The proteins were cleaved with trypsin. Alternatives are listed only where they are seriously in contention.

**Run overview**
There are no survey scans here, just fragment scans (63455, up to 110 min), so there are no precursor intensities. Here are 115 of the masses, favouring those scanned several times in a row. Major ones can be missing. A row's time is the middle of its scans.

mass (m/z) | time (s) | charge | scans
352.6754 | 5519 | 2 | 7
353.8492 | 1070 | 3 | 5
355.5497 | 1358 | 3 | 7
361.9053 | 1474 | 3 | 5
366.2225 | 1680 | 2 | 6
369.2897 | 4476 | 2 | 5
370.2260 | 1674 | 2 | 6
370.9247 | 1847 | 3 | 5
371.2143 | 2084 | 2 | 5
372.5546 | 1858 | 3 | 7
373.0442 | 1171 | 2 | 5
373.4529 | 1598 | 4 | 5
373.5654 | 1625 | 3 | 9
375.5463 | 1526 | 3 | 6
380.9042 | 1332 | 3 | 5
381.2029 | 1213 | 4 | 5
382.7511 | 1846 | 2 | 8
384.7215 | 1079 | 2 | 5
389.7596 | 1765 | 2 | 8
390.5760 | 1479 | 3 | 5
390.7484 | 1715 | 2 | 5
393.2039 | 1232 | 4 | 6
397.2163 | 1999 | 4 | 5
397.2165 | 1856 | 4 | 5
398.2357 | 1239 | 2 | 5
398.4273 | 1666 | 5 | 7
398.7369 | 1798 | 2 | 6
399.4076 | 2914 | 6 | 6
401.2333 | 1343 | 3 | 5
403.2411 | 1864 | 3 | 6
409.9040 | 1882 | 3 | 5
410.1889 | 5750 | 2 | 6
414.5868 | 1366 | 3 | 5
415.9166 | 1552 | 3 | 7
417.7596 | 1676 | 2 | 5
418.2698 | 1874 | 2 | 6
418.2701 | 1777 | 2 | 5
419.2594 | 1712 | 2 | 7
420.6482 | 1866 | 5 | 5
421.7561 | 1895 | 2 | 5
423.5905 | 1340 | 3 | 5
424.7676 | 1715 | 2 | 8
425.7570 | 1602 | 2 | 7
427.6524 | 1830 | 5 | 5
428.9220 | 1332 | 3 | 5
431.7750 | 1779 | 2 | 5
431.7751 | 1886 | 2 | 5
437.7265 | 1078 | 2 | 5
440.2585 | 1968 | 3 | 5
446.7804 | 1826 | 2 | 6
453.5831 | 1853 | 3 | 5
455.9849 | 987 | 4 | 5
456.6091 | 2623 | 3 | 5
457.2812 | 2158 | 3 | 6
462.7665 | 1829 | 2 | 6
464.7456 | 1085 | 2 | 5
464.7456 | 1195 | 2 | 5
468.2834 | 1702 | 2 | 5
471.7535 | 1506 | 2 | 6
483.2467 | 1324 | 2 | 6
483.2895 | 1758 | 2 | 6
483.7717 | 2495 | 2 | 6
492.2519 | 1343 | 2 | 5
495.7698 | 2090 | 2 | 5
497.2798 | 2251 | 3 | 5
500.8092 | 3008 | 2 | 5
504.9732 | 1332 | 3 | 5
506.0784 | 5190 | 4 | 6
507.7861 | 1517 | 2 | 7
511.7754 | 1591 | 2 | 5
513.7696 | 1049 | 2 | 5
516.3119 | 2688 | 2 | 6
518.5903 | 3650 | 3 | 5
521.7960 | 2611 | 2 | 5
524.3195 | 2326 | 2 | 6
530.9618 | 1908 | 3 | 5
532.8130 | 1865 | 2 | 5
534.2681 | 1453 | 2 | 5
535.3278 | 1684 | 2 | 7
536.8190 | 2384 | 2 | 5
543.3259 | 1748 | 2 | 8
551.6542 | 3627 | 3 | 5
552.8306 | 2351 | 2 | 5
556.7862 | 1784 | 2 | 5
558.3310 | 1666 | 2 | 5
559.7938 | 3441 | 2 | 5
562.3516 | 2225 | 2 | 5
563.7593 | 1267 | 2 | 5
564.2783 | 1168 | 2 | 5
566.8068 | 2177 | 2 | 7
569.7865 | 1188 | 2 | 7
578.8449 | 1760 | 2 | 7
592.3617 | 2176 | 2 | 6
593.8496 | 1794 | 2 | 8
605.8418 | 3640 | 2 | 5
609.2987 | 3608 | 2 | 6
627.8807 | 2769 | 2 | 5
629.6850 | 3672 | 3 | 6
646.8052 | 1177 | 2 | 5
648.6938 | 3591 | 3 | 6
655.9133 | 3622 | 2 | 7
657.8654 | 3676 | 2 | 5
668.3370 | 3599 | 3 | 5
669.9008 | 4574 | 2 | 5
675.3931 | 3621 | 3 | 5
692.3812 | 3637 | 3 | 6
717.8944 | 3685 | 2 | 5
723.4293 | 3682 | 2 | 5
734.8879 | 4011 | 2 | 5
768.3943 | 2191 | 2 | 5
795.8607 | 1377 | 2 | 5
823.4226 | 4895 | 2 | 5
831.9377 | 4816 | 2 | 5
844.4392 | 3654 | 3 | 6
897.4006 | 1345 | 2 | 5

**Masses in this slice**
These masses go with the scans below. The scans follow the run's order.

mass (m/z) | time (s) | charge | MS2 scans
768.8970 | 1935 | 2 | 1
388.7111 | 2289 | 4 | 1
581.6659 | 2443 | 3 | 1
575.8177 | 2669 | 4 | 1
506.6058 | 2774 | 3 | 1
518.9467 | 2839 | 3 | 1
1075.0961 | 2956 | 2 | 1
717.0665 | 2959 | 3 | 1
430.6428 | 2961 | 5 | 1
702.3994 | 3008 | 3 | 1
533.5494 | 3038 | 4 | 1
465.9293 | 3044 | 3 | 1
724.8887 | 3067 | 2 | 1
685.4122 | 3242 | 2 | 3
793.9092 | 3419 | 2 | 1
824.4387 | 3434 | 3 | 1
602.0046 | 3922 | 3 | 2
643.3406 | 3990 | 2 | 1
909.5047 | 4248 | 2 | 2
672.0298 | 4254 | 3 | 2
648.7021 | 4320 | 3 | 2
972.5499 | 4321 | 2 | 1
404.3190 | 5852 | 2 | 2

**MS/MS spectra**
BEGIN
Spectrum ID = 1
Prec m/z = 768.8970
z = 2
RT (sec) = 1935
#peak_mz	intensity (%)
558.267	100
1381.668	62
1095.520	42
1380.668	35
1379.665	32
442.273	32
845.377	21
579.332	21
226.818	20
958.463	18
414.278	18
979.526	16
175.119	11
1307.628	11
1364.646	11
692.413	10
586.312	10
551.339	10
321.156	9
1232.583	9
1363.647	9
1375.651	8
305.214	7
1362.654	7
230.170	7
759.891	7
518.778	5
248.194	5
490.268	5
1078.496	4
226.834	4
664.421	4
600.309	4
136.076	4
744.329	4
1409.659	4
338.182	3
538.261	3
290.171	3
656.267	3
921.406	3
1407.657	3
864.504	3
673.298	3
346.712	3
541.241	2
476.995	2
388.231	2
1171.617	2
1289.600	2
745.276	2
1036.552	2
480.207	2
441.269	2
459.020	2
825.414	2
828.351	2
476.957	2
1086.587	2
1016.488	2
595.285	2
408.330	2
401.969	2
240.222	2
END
Peak assignments:
175.119  y1
338.182  y2
558.267  y4
673.298  y5
744.329  y6
845.377  y7
958.463  y8
1095.520  y9
442.273  b1
579.332  b2
692.413  b3
864.504  b5
979.526  b6
490.268  b6(2+)
1036.552  b7
518.778  b7(2+)
600.309  b8(2+)
321.156  y2-17
541.241  y4-17
656.267  y5-17
828.351  y7-17
1078.496  y9-17
414.278  a1
551.339  a2
664.421  a3
759.891  parent-18(2+)
136.076  immonium Y
305.214  whole tag
Best match: [+304.2071]-HHITADGYYR [confident]

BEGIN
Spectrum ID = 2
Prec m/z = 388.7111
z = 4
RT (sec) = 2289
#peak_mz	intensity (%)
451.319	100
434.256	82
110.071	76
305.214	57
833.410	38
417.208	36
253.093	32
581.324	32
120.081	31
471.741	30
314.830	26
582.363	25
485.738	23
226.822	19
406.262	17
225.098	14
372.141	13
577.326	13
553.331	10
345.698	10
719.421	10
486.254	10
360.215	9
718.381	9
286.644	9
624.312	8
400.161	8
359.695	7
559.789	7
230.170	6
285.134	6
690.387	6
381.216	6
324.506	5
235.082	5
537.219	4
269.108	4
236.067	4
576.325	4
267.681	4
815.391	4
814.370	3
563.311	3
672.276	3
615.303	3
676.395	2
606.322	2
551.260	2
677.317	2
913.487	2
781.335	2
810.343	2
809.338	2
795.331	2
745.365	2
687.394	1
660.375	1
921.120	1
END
Peak assignments:
451.319  y1
582.363  y2
719.421  y3
360.215  y3(2+)
486.254  y5(2+)
324.506  y5(3+)
559.789  y6(2+)
434.256  b1
581.324  b2
718.381  b3
359.695  b3(2+)
833.410  b4
417.208  b4(2+)
485.738  b5(2+)
551.260  b6(2+)
563.311  b2-18
815.391  b4-18
406.262  a1
553.331  a2
690.387  a3
225.098  int. HD-28
253.093  int. HD
269.108  int. HM
285.134  int. FH
400.161  int. FHD
537.219  int. FHDH
110.071  immonium H
120.081  immonium F
305.214  whole tag
Best match: [+304.2071]-EFHDHMK[+304.2071] [confident]

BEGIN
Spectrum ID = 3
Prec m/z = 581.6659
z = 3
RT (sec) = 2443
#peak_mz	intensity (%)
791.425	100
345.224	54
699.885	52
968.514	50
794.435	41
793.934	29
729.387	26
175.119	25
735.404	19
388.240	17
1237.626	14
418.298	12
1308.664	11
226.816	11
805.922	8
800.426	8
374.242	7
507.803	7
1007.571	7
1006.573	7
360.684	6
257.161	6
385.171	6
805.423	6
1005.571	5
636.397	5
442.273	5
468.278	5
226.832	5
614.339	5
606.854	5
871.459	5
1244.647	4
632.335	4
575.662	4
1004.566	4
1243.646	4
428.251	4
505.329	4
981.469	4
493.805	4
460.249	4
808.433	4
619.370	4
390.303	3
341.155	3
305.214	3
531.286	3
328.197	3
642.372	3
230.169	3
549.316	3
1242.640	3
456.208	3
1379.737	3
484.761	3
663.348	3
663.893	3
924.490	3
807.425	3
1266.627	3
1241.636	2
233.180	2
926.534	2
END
Peak assignments:
175.119  y1
345.224  y3
460.249  y4
531.286  y5
632.335  y6
729.387  y7
800.426  y8
871.459  y9
968.514  y10
484.761  y10(2+)
663.348  y13(2+)
418.298  b1
505.329  b2
619.370  b3
388.240  b4(2+)
507.803  b7(2+)
606.854  b9(2+)
642.372  b10(2+)
699.885  b11(2+)
735.404  b12(2+)
257.161  y2-17
328.197  y3-17
1308.664  y13-17
428.251  b5-17(2+)
926.534  b6-17
390.303  a1
575.662  parent-18(3+)
385.171  int. PTAD
456.208  int. PTADA
305.214  whole tag
Best match: [+304.2071]-ISNRPAAPTADAVR [confident]

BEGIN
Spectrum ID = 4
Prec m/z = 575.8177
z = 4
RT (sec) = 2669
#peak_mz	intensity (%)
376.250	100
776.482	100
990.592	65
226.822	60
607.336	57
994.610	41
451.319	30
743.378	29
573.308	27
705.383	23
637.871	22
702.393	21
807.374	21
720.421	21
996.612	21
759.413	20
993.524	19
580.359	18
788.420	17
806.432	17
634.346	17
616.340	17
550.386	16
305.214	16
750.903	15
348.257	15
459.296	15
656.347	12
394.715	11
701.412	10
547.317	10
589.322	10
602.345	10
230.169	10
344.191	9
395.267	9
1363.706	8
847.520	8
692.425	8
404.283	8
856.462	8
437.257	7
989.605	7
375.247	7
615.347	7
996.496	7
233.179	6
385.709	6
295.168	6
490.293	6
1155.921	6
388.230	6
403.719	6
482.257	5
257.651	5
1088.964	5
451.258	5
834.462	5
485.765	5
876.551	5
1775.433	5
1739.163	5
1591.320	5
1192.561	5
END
Peak assignments: none
Best match: unassigned
Part of the spectrum fits: [+304.2071]-AGGGSATLSM[+15.9949]GQAAAR, 3+, precursor 575.97. Ions: y4 388.230, b3 490.293, b4 547.317, y6 573.308, b5 634.346, b6 705.383, b7 806.432, y8 807.374

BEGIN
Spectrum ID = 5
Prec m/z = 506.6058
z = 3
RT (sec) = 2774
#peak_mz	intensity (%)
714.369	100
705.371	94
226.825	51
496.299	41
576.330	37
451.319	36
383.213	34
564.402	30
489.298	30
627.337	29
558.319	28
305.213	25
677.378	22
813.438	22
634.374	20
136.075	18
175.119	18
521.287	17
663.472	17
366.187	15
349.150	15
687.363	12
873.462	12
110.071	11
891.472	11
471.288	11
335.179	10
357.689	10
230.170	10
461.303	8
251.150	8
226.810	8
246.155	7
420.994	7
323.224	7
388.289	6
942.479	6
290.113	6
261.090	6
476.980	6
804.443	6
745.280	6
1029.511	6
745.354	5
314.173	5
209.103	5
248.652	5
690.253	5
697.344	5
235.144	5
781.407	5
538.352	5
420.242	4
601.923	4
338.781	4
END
Peak assignments:
175.119  y1
246.155  y2
383.213  y3
496.299  y4
248.652  y4(2+)
627.337  y5
314.173  y5(2+)
714.369  y6
357.689  y6(2+)
813.438  y7
942.479  y8
1029.511  y9
489.298  b2
576.330  b3
705.371  b4
804.443  b5
891.472  b6
366.187  y3-17
697.344  y6-17
471.288  b2-18
558.319  b3-18
687.363  b4-18
873.462  b6-18
461.303  a2
677.378  a4
209.103  int. HA
251.150  int. IH
110.071  immonium H
305.213  whole tag
Best match: [+304.2071]-PSSEVSMIHAR [confident]

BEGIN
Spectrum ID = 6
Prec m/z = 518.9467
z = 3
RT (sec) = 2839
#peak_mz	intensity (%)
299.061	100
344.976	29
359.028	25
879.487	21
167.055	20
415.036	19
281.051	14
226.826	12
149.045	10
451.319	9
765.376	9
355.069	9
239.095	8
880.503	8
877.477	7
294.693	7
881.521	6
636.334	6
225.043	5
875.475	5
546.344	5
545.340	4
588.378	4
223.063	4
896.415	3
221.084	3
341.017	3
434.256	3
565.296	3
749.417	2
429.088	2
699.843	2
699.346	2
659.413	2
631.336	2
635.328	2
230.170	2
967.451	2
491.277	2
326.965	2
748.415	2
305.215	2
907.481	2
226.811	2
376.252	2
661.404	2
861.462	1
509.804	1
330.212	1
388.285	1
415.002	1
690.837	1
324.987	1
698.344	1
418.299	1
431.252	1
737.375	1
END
Peak assignments:
451.319  y1
588.378  y2
294.693  y2(2+)
659.413  y3
330.212  y3(2+)
434.256  b1
565.296  b2
636.334  b3
765.376  b4
896.415  b5
967.451  b6
305.215  whole tag
Best match: [+304.2071]-EMAEMAHK[+304.2071] [fairly confident]

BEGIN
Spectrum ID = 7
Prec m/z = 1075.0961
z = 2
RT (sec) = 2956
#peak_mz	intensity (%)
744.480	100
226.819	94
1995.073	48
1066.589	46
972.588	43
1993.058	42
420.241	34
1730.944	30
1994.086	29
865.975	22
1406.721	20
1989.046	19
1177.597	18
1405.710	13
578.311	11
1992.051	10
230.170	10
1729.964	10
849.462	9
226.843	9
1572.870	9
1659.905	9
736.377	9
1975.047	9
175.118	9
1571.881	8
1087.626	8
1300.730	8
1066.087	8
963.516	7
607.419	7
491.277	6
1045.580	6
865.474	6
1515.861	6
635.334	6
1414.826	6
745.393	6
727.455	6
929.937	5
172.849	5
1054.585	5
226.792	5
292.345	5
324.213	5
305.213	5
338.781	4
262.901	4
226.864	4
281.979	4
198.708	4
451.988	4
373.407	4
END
Peak assignments:
175.118  y1
607.419  y2
744.480  y3
972.588  y5
1087.626  y6
1300.730  y8
1571.881  y11
1729.964  y13
865.474  y13(2+)
420.241  b1
491.277  b2
578.311  b3
635.334  b4
736.377  b5
849.462  b6
963.516  b7
1177.597  b9
1405.710  b11
1975.047  b13
727.455  y3-17
1066.087  parent-18(2+)
1066.589  parent-17(2+)
305.213  whole tag
1406.721  b11 iso1
Best match: [+304.2071]-DASGTINVDIDHK[+304.2071]R [confident]

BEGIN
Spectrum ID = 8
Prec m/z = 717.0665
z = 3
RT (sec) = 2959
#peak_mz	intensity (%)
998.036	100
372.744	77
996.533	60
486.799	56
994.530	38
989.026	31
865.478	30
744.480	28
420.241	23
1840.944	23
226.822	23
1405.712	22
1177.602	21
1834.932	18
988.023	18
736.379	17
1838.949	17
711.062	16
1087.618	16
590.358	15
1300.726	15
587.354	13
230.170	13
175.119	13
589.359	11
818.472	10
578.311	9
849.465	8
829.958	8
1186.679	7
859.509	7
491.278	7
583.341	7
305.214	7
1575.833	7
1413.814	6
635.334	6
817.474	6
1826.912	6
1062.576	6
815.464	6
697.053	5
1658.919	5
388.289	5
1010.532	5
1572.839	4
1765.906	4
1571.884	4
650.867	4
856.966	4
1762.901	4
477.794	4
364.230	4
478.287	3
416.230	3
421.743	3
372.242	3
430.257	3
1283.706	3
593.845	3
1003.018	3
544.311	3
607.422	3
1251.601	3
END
Same neutral mass as scan 7, at another charge and at about the same time. Shared peaks include scan 7's b11, y1, y2, y3, y6, y8, y11 and y13(2+).
Peak assignments:
175.119  y1
607.422  y2
744.480  y3
372.744  y3(2+)
859.509  y4
430.257  y4(2+)
486.799  y5(2+)
1087.618  y6
544.311  y6(2+)
1186.679  y7
593.845  y7(2+)
1300.726  y8
650.867  y8(2+)
1413.814  y9
1571.884  y11
1658.919  y12
829.958  y12(2+)
865.478  y13(2+)
420.241  b1
491.278  b2
578.311  b3
635.334  b4
736.379  b5
849.465  b6
1062.576  b8
1177.602  b9
1405.712  b11
364.230  y3-17(2+)
421.743  y4-17(2+)
477.794  y5-18(2+)
478.287  y5-17(2+)
1283.706  y8-17
856.966  y13-17(2+)
711.062  parent-18(3+)
305.214  whole tag
Best match: [+304.2071]-DASGTINVDIDHK[+304.2071]R [confident]

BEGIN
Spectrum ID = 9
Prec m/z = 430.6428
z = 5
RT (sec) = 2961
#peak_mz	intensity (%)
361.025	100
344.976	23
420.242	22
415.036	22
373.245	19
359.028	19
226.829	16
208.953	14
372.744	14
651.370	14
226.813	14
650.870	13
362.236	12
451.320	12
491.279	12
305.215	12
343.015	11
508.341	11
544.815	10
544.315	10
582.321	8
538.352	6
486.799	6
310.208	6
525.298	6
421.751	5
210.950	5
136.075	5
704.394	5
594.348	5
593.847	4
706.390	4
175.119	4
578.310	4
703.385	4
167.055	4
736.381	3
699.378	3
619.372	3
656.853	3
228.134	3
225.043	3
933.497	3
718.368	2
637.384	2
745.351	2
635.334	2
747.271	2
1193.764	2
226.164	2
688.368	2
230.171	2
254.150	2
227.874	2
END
Same neutral mass as scan 7, in a different charge state and at about the same time. Shared peaks include that scan's b1, b2, b3, b4, b5 and y1.
Peak assignments:
175.119  y1
372.744  y3(2+)
486.799  y5(2+)
544.315  y6(2+)
593.847  y7(2+)
650.870  y8(2+)
420.242  b1
491.279  b2
578.310  b3
635.334  b4
736.381  b5
718.368  b5-18
305.215  whole tag
544.815  y6(2+) iso1
594.348  y7(2+) iso1
651.370  y8(2+) iso1
Best match: [+304.2071]-DASGTINVDIDHK[+304.2071]R [confident]

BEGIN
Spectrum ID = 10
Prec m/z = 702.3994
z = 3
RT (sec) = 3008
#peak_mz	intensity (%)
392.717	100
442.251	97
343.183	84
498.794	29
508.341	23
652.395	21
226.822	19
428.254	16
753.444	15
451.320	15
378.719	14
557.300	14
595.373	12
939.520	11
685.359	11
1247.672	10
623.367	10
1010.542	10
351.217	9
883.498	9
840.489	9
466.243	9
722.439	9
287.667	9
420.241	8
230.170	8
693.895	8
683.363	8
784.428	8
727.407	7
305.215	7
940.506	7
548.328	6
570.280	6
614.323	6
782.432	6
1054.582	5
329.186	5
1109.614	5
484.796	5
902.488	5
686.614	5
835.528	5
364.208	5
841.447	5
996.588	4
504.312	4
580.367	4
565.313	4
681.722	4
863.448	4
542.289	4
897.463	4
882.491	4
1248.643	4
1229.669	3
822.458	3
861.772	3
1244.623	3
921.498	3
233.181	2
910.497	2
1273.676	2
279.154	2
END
Peak assignments:
451.320  y1
508.341  y2
595.373  y3
652.395  y4
753.444  y5
882.491  y6
1010.542  y8
1109.614  y9
420.241  b1
557.300  b2
279.154  b2(2+)
685.359  b3
343.183  b3(2+)
784.428  b4
392.717  b4(2+)
883.498  b5
442.251  b5(2+)
996.588  b6
498.794  b6(2+)
548.328  b7(2+)
727.407  b11(2+)
921.498  y7-18
305.215  whole tag
Best match: [+304.2071]-DHQVVIVAGETGSGK[+304.2071] [confident]

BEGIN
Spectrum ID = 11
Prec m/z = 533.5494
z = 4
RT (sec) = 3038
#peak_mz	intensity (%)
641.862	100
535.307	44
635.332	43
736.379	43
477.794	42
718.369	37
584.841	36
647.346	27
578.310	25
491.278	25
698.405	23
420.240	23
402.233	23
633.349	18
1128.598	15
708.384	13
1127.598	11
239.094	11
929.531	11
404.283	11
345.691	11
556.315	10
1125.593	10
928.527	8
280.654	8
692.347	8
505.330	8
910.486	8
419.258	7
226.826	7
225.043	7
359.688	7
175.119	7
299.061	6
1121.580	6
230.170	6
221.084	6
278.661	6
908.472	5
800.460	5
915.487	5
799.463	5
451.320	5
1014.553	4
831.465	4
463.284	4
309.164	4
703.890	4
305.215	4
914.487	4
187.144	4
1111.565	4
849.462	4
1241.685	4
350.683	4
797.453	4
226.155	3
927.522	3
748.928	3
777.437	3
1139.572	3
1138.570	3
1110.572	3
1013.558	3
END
Against scan 9, the neutral mass is about 18.01 Da lighter. Recurring here: that scan's b1, b2, b3, b4, b5 and y1. Moved by the same mass, divided by the ion's charge: that scan's y5(2+) to 477.794, y6(2+) to 535.307, y7(2+) to 584.841, y8(2+) to 641.862.
Peak assignments:
175.119  y1
477.794  y5(2+)
535.307  y6(2+)
584.841  y7(2+)
641.862  y8(2+)
698.405  y9(2+)
748.928  y10(2+)
777.437  y11(2+)
420.240  b1
491.278  b2
578.310  b3
635.332  b4
736.379  b5
849.462  b6
633.349  y8-17(2+)
718.369  b5-18
463.284  a2
708.384  a5
305.215  whole tag
Best match: [+304.2071]-DASGTINVDID[-18.0106]HK[+304.2071]R [fairly confident]

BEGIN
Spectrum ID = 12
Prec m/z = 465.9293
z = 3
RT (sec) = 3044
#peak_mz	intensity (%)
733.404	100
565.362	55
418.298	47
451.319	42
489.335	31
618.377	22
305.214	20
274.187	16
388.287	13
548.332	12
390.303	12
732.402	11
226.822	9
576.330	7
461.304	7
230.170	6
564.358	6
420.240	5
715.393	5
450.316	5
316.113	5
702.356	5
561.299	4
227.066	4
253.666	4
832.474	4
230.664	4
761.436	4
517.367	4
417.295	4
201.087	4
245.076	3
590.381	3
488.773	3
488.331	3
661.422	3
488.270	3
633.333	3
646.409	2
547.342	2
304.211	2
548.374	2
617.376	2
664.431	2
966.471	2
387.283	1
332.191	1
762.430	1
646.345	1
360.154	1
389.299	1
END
Peak assignments:
274.187  y2
633.333  y5
732.402  y6
488.270  y8(2+)
420.240  b1
332.191  b3(2+)
561.299  b7(2+)
646.345  b3-17
305.214  whole tag
488.773  y8(2+) iso1
733.404  y6 iso1
Best match: [+304.2071]-DSRVPFDVR isolated at M+1 [tentative]

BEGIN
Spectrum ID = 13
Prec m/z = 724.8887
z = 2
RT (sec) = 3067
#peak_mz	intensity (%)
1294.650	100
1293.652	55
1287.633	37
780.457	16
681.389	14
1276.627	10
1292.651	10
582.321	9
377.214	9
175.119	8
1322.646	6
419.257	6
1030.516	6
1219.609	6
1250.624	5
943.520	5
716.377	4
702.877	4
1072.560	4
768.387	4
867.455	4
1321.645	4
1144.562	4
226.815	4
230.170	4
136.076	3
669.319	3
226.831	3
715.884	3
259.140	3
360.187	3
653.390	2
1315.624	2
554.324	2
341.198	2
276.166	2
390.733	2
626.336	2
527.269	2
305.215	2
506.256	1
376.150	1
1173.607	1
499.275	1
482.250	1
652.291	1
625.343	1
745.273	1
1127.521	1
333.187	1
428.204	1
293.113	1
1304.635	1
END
Peak assignments:
175.119  y1
276.166  y2
377.214  y3
506.256  y4
669.319  y5
768.387  y6
867.455  y7
1030.516  y8
419.257  b1
582.321  b2
681.389  b3
780.457  b4
943.520  b5
1072.560  b6
1173.607  b7
259.140  y2-17
360.187  y3-17
652.291  y5-17
554.324  a2
653.390  a3
715.884  parent-18(2+)
716.377  parent-17(2+)
136.076  immonium Y
305.215  whole tag
Best match: [+304.2071]-NYVVYETTR [confident]

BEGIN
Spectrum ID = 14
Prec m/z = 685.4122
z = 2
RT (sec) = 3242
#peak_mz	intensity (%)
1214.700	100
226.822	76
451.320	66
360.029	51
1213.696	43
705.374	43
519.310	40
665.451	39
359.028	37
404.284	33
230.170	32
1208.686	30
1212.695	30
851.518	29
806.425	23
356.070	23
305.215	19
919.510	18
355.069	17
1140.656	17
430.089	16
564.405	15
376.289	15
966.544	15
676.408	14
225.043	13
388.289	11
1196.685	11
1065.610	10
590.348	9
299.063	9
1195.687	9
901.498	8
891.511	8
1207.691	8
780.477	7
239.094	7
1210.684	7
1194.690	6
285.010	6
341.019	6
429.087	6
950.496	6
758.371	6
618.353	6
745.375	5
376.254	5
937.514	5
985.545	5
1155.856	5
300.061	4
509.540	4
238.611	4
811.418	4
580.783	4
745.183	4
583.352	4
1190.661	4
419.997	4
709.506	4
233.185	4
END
Peak assignments:
451.320  y1
564.405  y2
665.451  y3
780.477  y4
851.518  y5
966.544  y6
404.284  b1
519.310  b2
590.348  b3
705.374  b4
806.425  b5
919.510  b6
901.498  b6-18
376.289  a1
891.511  a6
676.408  parent-18(2+)
305.215  whole tag
Best match: [+304.2071]-VDADTLK[+304.2071] [confident]

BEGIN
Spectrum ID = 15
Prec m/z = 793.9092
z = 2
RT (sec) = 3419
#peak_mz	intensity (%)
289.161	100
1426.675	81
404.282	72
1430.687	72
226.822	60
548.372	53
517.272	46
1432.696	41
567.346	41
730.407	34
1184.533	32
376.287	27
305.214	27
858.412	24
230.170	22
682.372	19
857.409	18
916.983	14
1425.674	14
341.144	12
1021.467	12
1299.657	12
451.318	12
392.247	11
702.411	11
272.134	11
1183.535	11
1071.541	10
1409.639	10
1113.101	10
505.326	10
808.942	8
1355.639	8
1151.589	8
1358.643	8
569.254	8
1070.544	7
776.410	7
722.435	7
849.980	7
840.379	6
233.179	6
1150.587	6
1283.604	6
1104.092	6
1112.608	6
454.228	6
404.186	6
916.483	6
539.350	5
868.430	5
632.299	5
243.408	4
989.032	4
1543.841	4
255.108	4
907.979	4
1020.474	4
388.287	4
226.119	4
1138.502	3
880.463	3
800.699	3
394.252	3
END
Peak assignments:
289.161  y2
404.186  y3
517.272  y4
632.299  y5
857.409  y7
1020.474  y8
1183.535  y9
404.282  b1
567.346  b2
730.407  b3
1070.544  b6
272.134  y2-17
840.379  y7-17
376.287  a1
539.350  a2
702.411  a3
341.144  int. PQD
454.228  int. PQDL
569.254  int. PQDLD
305.214  whole tag
Best match: [+304.2071]-VYYPQDLDNR [confident]

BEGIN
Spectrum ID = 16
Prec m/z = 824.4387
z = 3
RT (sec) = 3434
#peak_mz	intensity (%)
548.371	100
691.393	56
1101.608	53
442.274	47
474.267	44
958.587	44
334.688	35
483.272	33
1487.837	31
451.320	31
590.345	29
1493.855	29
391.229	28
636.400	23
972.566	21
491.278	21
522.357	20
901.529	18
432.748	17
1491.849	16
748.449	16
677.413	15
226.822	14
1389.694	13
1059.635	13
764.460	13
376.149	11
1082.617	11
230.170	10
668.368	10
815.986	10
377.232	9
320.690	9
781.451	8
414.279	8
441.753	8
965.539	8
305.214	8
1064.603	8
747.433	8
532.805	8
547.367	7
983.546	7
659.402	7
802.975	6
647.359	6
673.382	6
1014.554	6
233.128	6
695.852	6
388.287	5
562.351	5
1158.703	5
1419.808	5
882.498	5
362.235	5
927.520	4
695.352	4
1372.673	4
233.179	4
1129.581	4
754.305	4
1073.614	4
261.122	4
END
Peak assignments:
451.320  y1
522.357  y2
636.400  y3
764.460  y4
927.520  y5
1014.554  y6
1129.581  y7
1389.694  y9
695.352  y9(2+)
442.274  b1
668.368  b3
334.688  b3(2+)
781.451  b4
391.229  b4(2+)
882.498  b5
441.753  b5(2+)
983.546  b6
1082.617  b7
747.433  y4-17
1372.673  y9-17
432.748  b5-18(2+)
965.539  b6-18
483.272  b6-18(2+)
1064.603  b7-18
532.805  b7-18(2+)
414.279  a1
376.149  int. PYD
754.305  int. PYDSYQ
305.214  whole tag
695.852  y9(2+) iso1
Best match: [+304.2071]-HPEITTVPYDSYQNAK[+304.2071] [confident]
Probable second peptide in the scan: [+304.2071]-GEVTPLAEPK[+304.2071], 2+, precursor 824.99. Ions: b2 491.278, y2 548.371, b3 590.345, y3 677.413, b4 691.393, y4 748.449, b6 901.529, y6 958.587, b7 972.566, y7 1059.635, b8 1101.608, y8 1158.703

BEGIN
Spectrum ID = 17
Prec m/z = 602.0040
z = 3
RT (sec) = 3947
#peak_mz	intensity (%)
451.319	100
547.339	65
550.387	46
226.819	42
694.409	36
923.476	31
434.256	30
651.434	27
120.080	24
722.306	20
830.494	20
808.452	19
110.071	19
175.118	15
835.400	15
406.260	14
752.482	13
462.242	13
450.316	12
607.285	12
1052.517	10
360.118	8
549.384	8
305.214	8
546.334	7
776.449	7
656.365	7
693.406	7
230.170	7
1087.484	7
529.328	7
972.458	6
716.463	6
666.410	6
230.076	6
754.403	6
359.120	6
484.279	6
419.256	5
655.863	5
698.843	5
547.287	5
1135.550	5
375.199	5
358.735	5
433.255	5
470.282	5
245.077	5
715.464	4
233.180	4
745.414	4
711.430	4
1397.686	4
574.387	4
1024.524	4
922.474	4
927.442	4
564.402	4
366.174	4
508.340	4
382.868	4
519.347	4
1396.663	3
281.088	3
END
Peak assignments:
451.319  y1
550.387  y2
651.434  y3
752.482  y4
434.256  b1
547.339  b2
694.409  b3
808.452  b4
923.476  b5
1052.517  b6
547.287  y7-17(2+)
529.328  b2-18
1135.550  b7-18
406.260  a1
519.347  a2
666.410  a3
1024.524  a6
230.076  int. ND
245.077  int. DE
359.120  int. NDE
375.199  int. LFN
120.080  immonium F
305.214  whole tag
Best match: [+304.2071]-ELFNDETTVK[+304.2071] [confident]

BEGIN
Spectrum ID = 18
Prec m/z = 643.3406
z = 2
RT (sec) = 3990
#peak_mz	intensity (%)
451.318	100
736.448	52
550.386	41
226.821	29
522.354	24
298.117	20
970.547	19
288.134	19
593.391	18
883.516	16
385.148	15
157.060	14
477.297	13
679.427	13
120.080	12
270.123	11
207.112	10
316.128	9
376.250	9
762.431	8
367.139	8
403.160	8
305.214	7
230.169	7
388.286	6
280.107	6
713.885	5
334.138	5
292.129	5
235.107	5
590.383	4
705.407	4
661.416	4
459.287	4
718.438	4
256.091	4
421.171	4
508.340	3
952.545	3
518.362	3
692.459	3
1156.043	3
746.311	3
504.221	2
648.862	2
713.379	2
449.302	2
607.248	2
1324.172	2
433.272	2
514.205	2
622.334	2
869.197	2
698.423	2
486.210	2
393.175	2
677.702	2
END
Peak assignments:
451.318  y1
550.386  y2
679.427  y3
736.448  y4
883.516  y5
970.547  y6
316.128  b2
403.160  b3
607.248  b5
661.416  y3-18
718.438  y4-18
952.545  y6-18
298.117  b2-18
385.148  b3-18
288.134  a2
207.112  int. SF-28
235.107  int. SF
292.129  int. SFG
334.138  int. FGE
421.171  int. SFGE
120.080  immonium F
305.214  whole tag
Best match: EWSFGEVK[+304.2071] [confident]

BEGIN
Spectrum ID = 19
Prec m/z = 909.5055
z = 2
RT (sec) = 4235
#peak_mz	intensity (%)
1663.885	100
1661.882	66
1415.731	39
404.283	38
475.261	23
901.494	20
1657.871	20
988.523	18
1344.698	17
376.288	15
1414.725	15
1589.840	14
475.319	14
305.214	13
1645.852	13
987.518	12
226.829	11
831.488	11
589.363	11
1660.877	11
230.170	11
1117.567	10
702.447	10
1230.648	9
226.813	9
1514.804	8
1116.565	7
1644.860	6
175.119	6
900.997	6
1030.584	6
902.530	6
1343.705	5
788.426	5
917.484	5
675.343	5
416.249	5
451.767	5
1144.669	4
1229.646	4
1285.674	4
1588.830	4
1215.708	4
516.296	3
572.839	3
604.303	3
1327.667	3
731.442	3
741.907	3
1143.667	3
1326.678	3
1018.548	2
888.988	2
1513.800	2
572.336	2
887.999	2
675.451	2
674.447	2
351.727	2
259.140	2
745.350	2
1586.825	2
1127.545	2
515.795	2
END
Peak assignments:
175.119  y1
475.261  y4
604.303  y5
675.343  y6
788.426  y7
987.518  y9
1116.565  y10
1229.646  y11
1414.725  y13
404.283  b1
475.319  b2
589.363  b3
702.447  b4
831.488  b5
902.530  b6
1030.584  b7
1143.667  b8
259.140  y2-17
572.336  b3-17
376.288  a1
674.447  a4
900.997  parent-17(2+)
305.214  whole tag
Best match: [+304.2071]-VANLEAQLAEAQTR [confident]

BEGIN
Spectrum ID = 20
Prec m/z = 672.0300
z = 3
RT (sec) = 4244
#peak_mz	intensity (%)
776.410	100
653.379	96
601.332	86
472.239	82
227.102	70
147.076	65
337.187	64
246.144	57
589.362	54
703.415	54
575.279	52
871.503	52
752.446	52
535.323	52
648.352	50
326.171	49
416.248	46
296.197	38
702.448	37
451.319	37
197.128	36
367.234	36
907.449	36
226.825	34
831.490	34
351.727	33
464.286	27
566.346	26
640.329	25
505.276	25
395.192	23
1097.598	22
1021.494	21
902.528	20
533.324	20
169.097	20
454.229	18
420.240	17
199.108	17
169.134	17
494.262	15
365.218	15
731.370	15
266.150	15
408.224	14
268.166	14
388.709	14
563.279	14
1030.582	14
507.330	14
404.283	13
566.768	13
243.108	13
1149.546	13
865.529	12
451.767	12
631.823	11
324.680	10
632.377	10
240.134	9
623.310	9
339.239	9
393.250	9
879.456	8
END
Peak assignments:
451.319  y1
566.346  y2
653.379  y3
752.446  y4
865.529  y5
420.240  b1
533.324  b2
648.352  b3
776.410  b4
907.449  b5
1021.494  b6
1149.546  b7
879.456  a5
Best match: [+304.2071]-DLDQMNQLVSDK[+304.2071] [confident]

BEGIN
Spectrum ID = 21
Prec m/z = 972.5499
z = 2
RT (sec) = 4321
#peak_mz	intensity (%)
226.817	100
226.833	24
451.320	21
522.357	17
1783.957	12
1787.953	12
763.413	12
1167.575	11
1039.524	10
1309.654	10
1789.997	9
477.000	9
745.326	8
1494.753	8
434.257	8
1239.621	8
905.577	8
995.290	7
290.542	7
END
Peak assignments:
451.320  y1
522.357  y2
905.577  y6
434.257  b1
763.413  b4
1039.524  b6
1167.575  b7
1309.654  b9
Best match: [+304.2071]-ESLEFEQAALAK[+304.2071] [confident]

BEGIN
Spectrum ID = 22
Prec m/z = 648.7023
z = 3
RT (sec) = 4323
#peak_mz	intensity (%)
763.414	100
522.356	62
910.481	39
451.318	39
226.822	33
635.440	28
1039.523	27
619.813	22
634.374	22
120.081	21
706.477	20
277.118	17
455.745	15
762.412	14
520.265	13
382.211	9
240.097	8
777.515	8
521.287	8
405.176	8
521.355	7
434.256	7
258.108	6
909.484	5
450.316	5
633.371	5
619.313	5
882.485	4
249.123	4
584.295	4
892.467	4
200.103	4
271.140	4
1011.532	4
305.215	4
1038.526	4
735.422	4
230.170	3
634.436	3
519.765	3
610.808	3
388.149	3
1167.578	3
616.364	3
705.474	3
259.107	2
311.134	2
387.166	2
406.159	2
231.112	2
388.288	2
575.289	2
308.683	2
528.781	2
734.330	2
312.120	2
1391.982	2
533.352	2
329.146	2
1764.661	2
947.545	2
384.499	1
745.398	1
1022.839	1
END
The same neutral mass as scan 21, at another charge and at about the same time. The peaks in common include that scan's b1, b4, b6, b7, y1 and y2.
Peak assignments:
451.318  y1
522.356  y2
635.440  y3
706.477  y4
777.515  y5
434.256  b1
521.287  b2
634.374  b3
763.414  b4
910.481  b5
1039.523  b6
1167.578  b7
616.364  b3-18
745.398  b4-18
892.467  b5-18
735.422  a4
882.485  a5
1011.532  a6
200.103  int. QA
240.097  int. EQ-18
249.123  int. EF-28
258.108  int. EQ
259.107  int. EF-18
271.140  int. QAA
277.118  int. EF
311.134  int. EQA-18
329.146  int. EQA
387.166  int. FEQ-18
388.149  int. EFE-18
405.176  int. FEQ
406.159  int. EFE
120.081  immonium F
305.215  whole tag
Best match: [+304.2071]-ESLEFEQAALAK[+304.2071] [confident]

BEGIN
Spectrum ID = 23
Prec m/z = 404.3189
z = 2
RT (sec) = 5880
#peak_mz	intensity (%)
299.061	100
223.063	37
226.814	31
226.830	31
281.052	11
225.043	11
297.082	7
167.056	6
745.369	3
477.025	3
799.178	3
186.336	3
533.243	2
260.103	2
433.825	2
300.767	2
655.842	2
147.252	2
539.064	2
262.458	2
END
Peak assignments: none
Best match: no reliable match

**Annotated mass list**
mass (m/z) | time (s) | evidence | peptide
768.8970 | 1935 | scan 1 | [+304.2071]-HHITADGYYR
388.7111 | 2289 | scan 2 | [+304.2071]-EFHDHMK[+304.2071]
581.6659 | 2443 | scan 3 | [+304.2071]-ISNRPAAPTADAVR
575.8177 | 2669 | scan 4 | unlabelled
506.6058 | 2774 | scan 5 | [+304.2071]-PSSEVSMIHAR
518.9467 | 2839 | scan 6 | [+304.2071]-EMAEMAHK[+304.2071]
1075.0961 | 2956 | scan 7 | [+304.2071]-DASGTINVDIDHK[+304.2071]R
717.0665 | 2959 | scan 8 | [+304.2071]-DASGTINVDIDHK[+304.2071]R
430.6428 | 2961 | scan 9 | [+304.2071]-DASGTINVDIDHK[+304.2071]R
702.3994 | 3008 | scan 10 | [+304.2071]-DHQVVIVAGETGSGK[+304.2071]
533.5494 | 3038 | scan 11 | [+304.2071]-DASGTINVDID[-18.0106]HK[+304.2071]R
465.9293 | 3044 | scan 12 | [+304.2071]-DSRVPFDVR isolated at M+1 (only a guess)
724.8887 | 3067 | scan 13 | [+304.2071]-NYVVYETTR
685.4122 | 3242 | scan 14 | [+304.2071]-VDADTLK[+304.2071]
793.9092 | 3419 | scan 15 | [+304.2071]-VYYPQDLDNR
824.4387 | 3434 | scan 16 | [+304.2071]-HPEITTVPYDSYQNAK[+304.2071]
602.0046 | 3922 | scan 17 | [+304.2071]-ELFNDETTVK[+304.2071]
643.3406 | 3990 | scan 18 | EWSFGEVK[+304.2071]
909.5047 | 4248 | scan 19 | [+304.2071]-VANLEAQLAEAQTR
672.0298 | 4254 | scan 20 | [+304.2071]-DLDQMNQLVSDK[+304.2071]
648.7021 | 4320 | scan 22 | [+304.2071]-ESLEFEQAALAK[+304.2071]
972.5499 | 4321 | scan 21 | [+304.2071]-ESLEFEQAALAK[+304.2071]
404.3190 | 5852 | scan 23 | unlabelled